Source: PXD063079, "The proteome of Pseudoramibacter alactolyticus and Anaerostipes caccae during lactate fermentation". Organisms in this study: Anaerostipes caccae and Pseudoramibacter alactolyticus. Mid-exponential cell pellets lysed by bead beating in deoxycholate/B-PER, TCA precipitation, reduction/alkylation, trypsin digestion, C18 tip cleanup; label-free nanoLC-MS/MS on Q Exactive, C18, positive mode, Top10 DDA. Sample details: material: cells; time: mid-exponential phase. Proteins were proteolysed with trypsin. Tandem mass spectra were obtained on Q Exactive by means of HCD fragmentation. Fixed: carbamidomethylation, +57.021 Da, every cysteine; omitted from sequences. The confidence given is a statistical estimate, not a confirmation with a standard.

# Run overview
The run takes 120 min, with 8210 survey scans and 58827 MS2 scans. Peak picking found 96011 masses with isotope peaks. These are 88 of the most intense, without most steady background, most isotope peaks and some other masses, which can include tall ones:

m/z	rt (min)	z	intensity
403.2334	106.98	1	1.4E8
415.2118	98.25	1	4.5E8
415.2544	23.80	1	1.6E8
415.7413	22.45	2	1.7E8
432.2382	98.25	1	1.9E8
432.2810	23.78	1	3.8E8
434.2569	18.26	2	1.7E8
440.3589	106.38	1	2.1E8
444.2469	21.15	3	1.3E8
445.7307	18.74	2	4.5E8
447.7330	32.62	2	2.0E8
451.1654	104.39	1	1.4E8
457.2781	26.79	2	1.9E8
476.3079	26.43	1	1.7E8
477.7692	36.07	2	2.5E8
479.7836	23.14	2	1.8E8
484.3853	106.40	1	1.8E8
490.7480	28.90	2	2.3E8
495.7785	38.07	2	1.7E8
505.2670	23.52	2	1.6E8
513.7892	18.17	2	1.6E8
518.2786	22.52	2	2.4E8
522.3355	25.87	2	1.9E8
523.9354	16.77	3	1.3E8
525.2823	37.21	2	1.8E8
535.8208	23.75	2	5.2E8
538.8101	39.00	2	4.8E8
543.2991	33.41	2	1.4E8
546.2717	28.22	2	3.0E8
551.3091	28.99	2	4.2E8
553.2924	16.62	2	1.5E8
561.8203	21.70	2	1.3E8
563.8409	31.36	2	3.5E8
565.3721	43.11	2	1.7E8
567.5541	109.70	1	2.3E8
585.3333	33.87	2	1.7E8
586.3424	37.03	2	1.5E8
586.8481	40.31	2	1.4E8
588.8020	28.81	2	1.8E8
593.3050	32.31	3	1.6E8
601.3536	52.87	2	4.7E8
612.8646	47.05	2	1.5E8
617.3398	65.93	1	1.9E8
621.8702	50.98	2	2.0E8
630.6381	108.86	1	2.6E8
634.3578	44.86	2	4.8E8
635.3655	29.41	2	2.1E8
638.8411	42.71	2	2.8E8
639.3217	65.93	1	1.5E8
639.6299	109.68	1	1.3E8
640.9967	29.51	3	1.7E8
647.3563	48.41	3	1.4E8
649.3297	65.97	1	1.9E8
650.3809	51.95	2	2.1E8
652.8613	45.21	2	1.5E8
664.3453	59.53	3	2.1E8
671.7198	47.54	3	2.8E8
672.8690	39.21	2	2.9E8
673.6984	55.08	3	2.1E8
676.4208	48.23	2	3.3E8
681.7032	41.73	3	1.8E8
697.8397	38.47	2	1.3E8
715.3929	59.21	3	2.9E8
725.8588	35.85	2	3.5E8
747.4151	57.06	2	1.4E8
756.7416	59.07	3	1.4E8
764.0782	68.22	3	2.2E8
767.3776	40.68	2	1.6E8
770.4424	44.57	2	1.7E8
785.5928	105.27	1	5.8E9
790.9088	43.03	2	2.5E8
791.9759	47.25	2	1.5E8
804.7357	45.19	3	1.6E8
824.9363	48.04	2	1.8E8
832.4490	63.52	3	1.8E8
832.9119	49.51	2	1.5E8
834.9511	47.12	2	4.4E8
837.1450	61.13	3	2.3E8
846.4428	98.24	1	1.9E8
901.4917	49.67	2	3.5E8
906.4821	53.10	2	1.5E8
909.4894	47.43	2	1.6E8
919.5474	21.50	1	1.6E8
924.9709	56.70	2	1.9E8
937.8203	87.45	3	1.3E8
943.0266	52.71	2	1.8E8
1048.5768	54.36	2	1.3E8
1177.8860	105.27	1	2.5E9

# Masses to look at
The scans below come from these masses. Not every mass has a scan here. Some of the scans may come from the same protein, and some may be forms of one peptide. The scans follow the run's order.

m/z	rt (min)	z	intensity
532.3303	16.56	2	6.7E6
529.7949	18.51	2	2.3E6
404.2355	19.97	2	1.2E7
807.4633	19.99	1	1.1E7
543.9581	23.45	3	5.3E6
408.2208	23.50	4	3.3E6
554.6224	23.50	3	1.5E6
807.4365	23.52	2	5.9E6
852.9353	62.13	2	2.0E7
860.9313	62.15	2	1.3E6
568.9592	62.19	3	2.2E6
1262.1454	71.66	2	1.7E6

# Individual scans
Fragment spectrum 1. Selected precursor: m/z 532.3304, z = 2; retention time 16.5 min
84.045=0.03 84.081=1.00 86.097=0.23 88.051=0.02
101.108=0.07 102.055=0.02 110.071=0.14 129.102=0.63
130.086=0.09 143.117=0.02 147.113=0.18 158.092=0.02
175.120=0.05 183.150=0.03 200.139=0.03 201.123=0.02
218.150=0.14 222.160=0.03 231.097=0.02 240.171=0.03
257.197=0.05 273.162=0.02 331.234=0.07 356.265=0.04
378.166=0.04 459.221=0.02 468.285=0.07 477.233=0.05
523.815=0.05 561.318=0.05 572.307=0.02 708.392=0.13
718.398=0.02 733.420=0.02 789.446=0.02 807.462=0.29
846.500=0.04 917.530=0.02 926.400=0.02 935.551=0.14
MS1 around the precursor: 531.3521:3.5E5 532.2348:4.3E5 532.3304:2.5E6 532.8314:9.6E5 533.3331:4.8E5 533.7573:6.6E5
Assignment: KKVFTEIAK, probability 99%
What each peak is: 84.081 -> K-17 immonium | 129.102 -> y1-18 | 807.462 -> y7 | 86.097 -> L/I immonium | 147.113 -> y1 | 218.150 -> y2 | 935.551 -> y8 | 708.392 -> y6 | 130.086 -> y1-17 | 101.108 -> a1 | 468.285 -> y8^2 | 331.234 -> y3 | 477.233 -> int. VFTE | 257.197 -> b2 | 523.815 -> p-17^2 | 561.318 -> y5 | 356.265 -> b3 | 846.500 -> b7 | 378.166 -> int. FTE | 200.139 -> y2-18 | 240.171 -> b2-17 | 84.045 -> E-18 immonium | 231.097 -> int. TE | 733.420 -> b6 | 201.123 -> y2-17 | 789.446 -> y7-18 | 102.055 -> E immonium

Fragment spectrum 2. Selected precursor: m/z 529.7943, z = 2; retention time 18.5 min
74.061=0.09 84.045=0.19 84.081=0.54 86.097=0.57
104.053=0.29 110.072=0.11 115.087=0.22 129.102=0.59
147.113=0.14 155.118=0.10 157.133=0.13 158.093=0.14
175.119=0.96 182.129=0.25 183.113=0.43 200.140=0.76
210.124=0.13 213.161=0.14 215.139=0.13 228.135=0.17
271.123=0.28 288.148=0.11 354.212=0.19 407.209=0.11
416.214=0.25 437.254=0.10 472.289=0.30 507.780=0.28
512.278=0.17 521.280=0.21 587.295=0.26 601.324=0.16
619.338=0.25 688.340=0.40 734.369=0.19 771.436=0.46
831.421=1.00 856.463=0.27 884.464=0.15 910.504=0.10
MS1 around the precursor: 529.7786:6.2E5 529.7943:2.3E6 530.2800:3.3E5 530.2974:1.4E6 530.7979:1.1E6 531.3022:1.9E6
Assignment: MRGIETPVR, probability 99%
What each peak is: 175.119 -> y1 | 86.097 -> L/I immonium | 771.436 -> y7 | 688.340 -> b6 | 472.289 -> y4 | 104.053 -> M immonium | 271.123 -> b2-17 | 587.295 -> b5 | 521.280 -> p-17^2 | 354.212 -> y3-17 | 84.045 -> E-18 immonium | 228.135 -> y4-17^2 | 601.324 -> y5 | 884.464 -> b8 | 158.093 -> y1-17 | 288.148 -> b2 | 910.504 -> y8-17 | 74.061 -> T immonium

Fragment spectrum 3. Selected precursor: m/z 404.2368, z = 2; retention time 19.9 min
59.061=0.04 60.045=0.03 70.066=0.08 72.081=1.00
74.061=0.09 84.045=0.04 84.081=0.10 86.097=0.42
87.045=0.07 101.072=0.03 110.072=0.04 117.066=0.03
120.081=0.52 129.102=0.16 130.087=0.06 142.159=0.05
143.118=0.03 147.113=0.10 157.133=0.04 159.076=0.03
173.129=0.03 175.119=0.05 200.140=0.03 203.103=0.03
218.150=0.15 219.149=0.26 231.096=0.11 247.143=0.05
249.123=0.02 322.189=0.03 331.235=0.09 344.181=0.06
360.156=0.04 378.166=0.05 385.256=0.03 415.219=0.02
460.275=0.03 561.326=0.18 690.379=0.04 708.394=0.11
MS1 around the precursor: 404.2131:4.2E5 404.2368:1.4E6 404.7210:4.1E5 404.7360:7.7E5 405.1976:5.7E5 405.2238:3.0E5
Compared with scan 1, this peptide measures about 256.19 Da lighter. Recurring here: that scan's y1, y2, y3, y5 and y6.
Assignment: VFTEIAK, probability 99%
What each peak is: 72.081 -> V immonium | 120.081 -> F immonium | 86.097 -> L/I immonium | 219.149 -> a2 | 561.326 -> y5 | 129.102 -> y1-18 | 218.150 -> y2 | 231.096 -> int. TE | 708.394 -> y6 | 147.113 -> y1 | 84.081 -> K-17 immonium | 331.235 -> y3 | 74.061 -> T immonium | 344.181 -> int. TEI | 130.087 -> y1-17 | 378.166 -> int. FTE | 247.143 -> b2 | 360.156 -> int. FTE-18 | 84.045 -> E-18 immonium | 690.379 -> y6-18 | 200.140 -> y2-18 | 460.275 -> y4 | 203.103 -> int. TE-28 | 415.219 -> int. TEIA | 249.123 -> int. FT

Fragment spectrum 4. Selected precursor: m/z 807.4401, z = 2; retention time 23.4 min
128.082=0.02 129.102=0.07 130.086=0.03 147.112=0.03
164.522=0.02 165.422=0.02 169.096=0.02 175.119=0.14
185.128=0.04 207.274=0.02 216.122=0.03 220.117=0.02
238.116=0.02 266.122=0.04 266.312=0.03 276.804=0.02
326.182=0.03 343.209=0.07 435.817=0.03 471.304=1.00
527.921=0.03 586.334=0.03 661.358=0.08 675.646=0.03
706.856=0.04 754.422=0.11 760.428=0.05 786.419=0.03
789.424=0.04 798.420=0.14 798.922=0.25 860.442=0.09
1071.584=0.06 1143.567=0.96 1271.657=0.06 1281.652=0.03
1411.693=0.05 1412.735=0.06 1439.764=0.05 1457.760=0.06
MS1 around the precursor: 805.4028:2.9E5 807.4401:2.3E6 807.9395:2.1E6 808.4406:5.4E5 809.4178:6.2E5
Assignment: LAMGMSLRPADKPAR, probability 90%
What each peak is: 471.304 -> y4 | 1143.567 -> b11 | 798.922 -> p-17^2 | 798.420 -> p-18^2 | 175.119 -> y1 | 754.422 -> y7 | 860.442 -> b8 | 343.209 -> y3 | 1271.657 -> b12 | 1439.764 -> b14 | 706.856 -> y13-17^2 | 185.128 -> b2 | 586.334 -> y5 | 326.182 -> y3-17 | 169.096 -> int. PA

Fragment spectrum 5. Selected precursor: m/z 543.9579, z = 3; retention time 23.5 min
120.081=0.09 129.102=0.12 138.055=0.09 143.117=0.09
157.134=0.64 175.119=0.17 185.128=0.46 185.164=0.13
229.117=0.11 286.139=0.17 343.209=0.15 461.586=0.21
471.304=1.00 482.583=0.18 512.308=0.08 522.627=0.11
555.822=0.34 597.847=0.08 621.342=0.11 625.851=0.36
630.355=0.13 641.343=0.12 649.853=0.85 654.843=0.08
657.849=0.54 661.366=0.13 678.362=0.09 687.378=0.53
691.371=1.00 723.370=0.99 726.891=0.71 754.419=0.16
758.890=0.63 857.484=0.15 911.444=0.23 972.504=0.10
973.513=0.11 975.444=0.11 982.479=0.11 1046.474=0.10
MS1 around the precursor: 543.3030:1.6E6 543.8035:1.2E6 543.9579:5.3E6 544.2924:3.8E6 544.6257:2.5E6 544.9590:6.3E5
Compared with scan 4, this peptide measures about 15.99 Da heavier. Recurring here: that scan's b2, y1, y3, y4 and y7.
Assignment: LAM(ox)GMSLRPADKPAR, probability 90% / LAMGM(ox)SLRPADKPAR, probability 10%
What each peak is, assuming the first: 471.304 -> y4 | 691.371 -> y13-64^2 | 723.370 -> y13^2 | 649.853 -> y12^2 | 726.891 -> y14-64^2 | 157.134 -> a2 | 758.890 -> y14^2 | 185.128 -> b2 | 555.822 -> y10^2 | 482.583 -> y13^3 | 175.119 -> y1 | 754.419 -> y7 | 343.209 -> y3 | 641.343 -> y12-17^2 | 522.627 -> p-64^3 | 621.342 -> y11^2 | 512.308 -> y9^2

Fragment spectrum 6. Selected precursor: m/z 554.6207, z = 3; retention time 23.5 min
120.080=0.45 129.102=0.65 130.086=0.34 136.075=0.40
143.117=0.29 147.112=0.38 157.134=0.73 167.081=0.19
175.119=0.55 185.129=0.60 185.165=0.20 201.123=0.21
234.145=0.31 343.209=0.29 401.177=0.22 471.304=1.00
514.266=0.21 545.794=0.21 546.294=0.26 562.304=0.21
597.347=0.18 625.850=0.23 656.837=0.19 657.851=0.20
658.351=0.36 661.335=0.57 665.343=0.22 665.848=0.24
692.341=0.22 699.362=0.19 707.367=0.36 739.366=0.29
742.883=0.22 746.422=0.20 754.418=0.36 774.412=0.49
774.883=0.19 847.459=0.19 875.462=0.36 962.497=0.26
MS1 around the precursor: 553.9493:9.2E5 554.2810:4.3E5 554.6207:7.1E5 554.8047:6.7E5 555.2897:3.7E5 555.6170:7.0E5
Relative to scan 5, this peptide measures about 31.99 Da heavier. The peaks in common include scan 5's b2, y1, y3, y4 and y7. Shifted by that mass, divided by the ion's charge: that scan's y12^2 to 665.848, y13^2 to 739.366, y14^2 to 774.883.
Assignment: LAM(ox)GM(diox)SLRPADKPAR, probability 85%
What each peak is: 471.304 -> y4 | 157.134 -> a2 | 185.129 -> b2 | 175.119 -> y1 | 707.367 -> y13-64^2 | 754.418 -> y7 | 343.209 -> y3 | 739.366 -> y13^2 | 665.848 -> y12^2 | 742.883 -> y14-64^2 | 774.883 -> y14^2 | 656.837 -> y12-18^2

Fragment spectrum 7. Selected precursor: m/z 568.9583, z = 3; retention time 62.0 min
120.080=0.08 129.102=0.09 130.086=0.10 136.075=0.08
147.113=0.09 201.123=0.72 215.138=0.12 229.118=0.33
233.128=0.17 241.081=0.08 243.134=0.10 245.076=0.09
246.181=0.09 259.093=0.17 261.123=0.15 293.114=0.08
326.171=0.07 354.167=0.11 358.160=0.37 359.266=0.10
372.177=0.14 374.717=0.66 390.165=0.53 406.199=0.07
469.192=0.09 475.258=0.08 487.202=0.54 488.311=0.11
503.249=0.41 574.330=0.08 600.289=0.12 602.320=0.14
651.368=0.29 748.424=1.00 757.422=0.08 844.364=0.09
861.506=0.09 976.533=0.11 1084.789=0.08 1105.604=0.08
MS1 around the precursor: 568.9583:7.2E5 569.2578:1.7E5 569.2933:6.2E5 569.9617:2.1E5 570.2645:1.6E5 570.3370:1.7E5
Assignment: DLEEIEDLPYELVK, probability 99%
What each peak is: 748.424 -> y6 | 201.123 -> a2 | 374.717 -> y6^2 | 487.202 -> b4 | 390.165 -> int. PYE | 503.249 -> int. LPYE | 358.160 -> b3 | 229.118 -> b2 | 651.368 -> y5 | 233.128 -> int. PY-28 | 259.093 -> int. EE | 261.123 -> int. PY | 602.320 -> int. PYELV | 372.177 -> int. LEE | 215.138 -> int. LE-28 | 600.289 -> b5 | 488.311 -> y4 | 354.167 -> int. LEE-18 | 976.533 -> y8 | 130.086 -> y1-17 | 243.134 -> int. LE | 359.266 -> y3 | 147.113 -> y1 | 129.102 -> y1-18 | 844.364 -> b7 | 245.076 -> int. ED | 469.192 -> b4-18 | 246.181 -> y2 | 861.506 -> y7 | 293.114 -> int. YE | 241.081 -> int. EE-18 | 136.075 -> Y immonium | 326.171 -> int. DLP | 406.199 -> int. YEL

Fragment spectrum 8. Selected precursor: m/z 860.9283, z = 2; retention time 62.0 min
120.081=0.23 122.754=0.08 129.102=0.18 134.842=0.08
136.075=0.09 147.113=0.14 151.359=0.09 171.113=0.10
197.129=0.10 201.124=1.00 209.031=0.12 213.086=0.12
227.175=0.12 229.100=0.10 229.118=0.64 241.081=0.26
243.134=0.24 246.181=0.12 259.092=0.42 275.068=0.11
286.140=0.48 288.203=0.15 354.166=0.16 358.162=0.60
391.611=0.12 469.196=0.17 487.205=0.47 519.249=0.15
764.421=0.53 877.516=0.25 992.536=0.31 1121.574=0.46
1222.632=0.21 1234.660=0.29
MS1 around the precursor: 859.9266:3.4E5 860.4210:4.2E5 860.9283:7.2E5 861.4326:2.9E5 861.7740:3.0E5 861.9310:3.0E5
Compared with scan 7, the neutral mass is about 15.99 Da heavier. Shared peaks include that scan's b2, b3, b4, y1 and y2. Moved by the same mass: that scan's y6 to 764.421, y8 to 992.536.
Assignment: DLEEIEDLP(ox)YELVK, probability 70%
What each peak is: 201.124 -> a2 | 229.118 -> b2 | 358.162 -> b3 | 764.421 -> y6 | 487.205 -> b4 | 1121.574 -> y9 | 259.092 -> int. EE | 992.536 -> y8 | 1234.660 -> y10 | 241.081 -> int. EE-18 | 243.134 -> int. LE | 129.102 -> y1-18 | 469.196 -> b4-18 | 519.249 -> int. LP(ox)YE | 147.113 -> y1 | 246.181 -> y2 | 136.075 -> Y immonium

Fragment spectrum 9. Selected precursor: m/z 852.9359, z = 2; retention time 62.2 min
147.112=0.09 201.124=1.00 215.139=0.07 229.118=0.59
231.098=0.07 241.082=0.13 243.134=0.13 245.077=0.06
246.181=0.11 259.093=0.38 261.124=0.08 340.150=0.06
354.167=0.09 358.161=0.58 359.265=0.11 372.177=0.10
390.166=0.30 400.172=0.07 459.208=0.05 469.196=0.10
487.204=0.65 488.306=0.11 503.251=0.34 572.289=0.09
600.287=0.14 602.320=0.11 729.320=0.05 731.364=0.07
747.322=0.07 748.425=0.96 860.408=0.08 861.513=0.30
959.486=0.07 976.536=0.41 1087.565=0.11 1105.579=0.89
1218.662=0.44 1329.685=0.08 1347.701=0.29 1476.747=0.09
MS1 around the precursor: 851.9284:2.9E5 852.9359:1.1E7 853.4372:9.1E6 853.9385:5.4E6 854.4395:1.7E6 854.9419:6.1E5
The same neutral mass as scan 7, in a different charge state and at about the same time. The peaks in common include that scan's b5, y1, y2, y3, y4, y6, y7 and y8.
Assignment: DLEEIEDLPYELVK, probability 99%
What each peak is: 201.124 -> a2 | 748.425 -> y6 | 1105.579 -> y9 | 487.204 -> b4 | 229.118 -> b2 | 358.161 -> b3 | 1218.662 -> y10 | 976.536 -> y8 | 259.093 -> int. EE | 503.251 -> int. LPYE | 861.513 -> y7 | 390.166 -> int. PYE | 1347.701 -> y11 | 600.287 -> b5 | 243.134 -> int. LE | 241.082 -> int. EE-18 | 359.265 -> y3 | 602.320 -> int. PYELV | 246.181 -> y2 | 488.306 -> y4 | 1087.565 -> y9-18 | 372.177 -> int. LEE | 469.196 -> b4-18 | 354.167 -> int. LEE-18 | 1476.747 -> y12 | 147.112 -> y1 | 572.289 -> a5 | 1329.685 -> y11-18 | 261.124 -> int. PY | 215.139 -> int. LE-28 | 231.098 -> int. EE-28 | 340.150 -> b3-18 | 245.077 -> int. ED | 459.208 -> a4

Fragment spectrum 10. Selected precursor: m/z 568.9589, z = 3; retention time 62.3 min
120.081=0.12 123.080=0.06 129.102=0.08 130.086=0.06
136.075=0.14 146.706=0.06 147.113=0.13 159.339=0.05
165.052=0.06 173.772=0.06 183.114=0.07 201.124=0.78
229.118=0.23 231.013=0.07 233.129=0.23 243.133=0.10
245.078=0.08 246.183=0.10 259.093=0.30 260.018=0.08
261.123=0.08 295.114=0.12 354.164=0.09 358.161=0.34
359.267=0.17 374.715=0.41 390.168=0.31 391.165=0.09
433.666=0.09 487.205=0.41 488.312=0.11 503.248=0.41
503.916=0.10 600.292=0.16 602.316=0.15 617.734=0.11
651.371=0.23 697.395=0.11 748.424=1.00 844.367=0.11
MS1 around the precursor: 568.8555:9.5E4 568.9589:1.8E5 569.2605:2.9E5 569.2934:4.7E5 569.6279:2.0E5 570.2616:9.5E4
Same precursor as scan 7 and at about the same time. Recurring here: scan 7's b7, y1, y2, y3, y4, y5, y6 and y6^2.
Assignment: DLEEIEDLPYELVK, probability 99%
What each peak is: 748.424 -> y6 | 201.124 -> a2 | 374.715 -> y6^2 | 487.205 -> b4 | 503.248 -> int. LPYE | 358.161 -> b3 | 390.168 -> int. PYE | 259.093 -> int. EE | 651.371 -> y5 | 229.118 -> b2 | 233.129 -> int. PY-28 | 359.267 -> y3 | 600.292 -> b5 | 602.316 -> int. PYELV | 136.075 -> Y immonium | 147.113 -> y1 | 488.312 -> y4 | 844.367 -> b7 | 243.133 -> int. LE | 246.183 -> y2 | 129.102 -> y1-18 | 245.078 -> int. ED | 261.123 -> int. PY | 130.086 -> y1-17

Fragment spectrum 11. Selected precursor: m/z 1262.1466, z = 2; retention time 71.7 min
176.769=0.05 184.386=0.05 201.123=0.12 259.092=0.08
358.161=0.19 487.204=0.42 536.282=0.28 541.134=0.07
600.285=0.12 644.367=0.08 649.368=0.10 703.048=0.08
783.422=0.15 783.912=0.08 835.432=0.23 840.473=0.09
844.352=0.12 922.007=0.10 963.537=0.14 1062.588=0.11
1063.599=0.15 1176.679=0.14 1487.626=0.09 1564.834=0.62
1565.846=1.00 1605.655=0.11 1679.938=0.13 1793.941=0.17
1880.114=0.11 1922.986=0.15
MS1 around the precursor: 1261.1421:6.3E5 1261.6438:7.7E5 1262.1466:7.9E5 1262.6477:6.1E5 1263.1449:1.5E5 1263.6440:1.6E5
Assignment: DLEEIEDLPYELVKGELPTYR via the M+2 peak, probability 99%
What each peak is: 1565.846 -> y13 iso1 | 1564.834 -> y13 | 487.204 -> b4 | 536.282 -> y4 | 835.432 -> y7 | 358.161 -> b3 | 1063.599 -> y9 iso1 | 600.285 -> b5 | 844.352 -> b7 | 201.123 -> a2 | 1062.588 -> y9 | 649.368 -> y5 | 259.092 -> int. EE

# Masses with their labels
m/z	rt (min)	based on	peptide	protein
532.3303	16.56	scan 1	KKVFTEIAK	4Fe-4S binding domain protein (B0MJ46)
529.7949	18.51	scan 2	MRGIETPVR	4Fe-4S binding domain protein (B0MJ46)
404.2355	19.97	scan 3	VFTEIAK	4Fe-4S binding domain protein (B0MJ46)
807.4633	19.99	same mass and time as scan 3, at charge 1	VFTEIAK	4Fe-4S binding domain protein (B0MJ46)
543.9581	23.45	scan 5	LAM(ox)GMSLRPADKPAR (site uncertain)	4Fe-4S binding domain protein (B0MJ46)
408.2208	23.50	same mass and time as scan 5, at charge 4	LAM(ox)GMSLRPADKPAR (site uncertain)	4Fe-4S binding domain protein (B0MJ46)
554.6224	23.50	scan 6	LAM(ox)GM(diox)SLRPADKPAR	4Fe-4S binding domain protein (B0MJ46)
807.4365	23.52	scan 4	LAMGMSLRPADKPAR	4Fe-4S binding domain protein (B0MJ46)
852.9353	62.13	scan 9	DLEEIEDLPYELVK	4Fe-4S binding domain protein (B0MJ46)
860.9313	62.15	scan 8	DLEEIEDLP(ox)YELVK (uncertain)	4Fe-4S binding domain protein (B0MJ46), if the peptide is right
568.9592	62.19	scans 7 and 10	DLEEIEDLPYELVK	4Fe-4S binding domain protein (B0MJ46)
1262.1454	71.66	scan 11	DLEEIEDLPYELVKGELPTYR via the M+2 peak	4Fe-4S binding domain protein (B0MJ46)

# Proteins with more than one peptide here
- Scans 1, 2, 3, 4, 5, 6, 7, 9, 10 and 11: 6 peptides of 4Fe-4S binding domain protein (ANACAC_03651, B0MJ46, Anaerostipes caccae). These scans cover residues 1-9, 13-21, 28-48 and 64-78 of its 495 residues. Scan 8 may belong here too.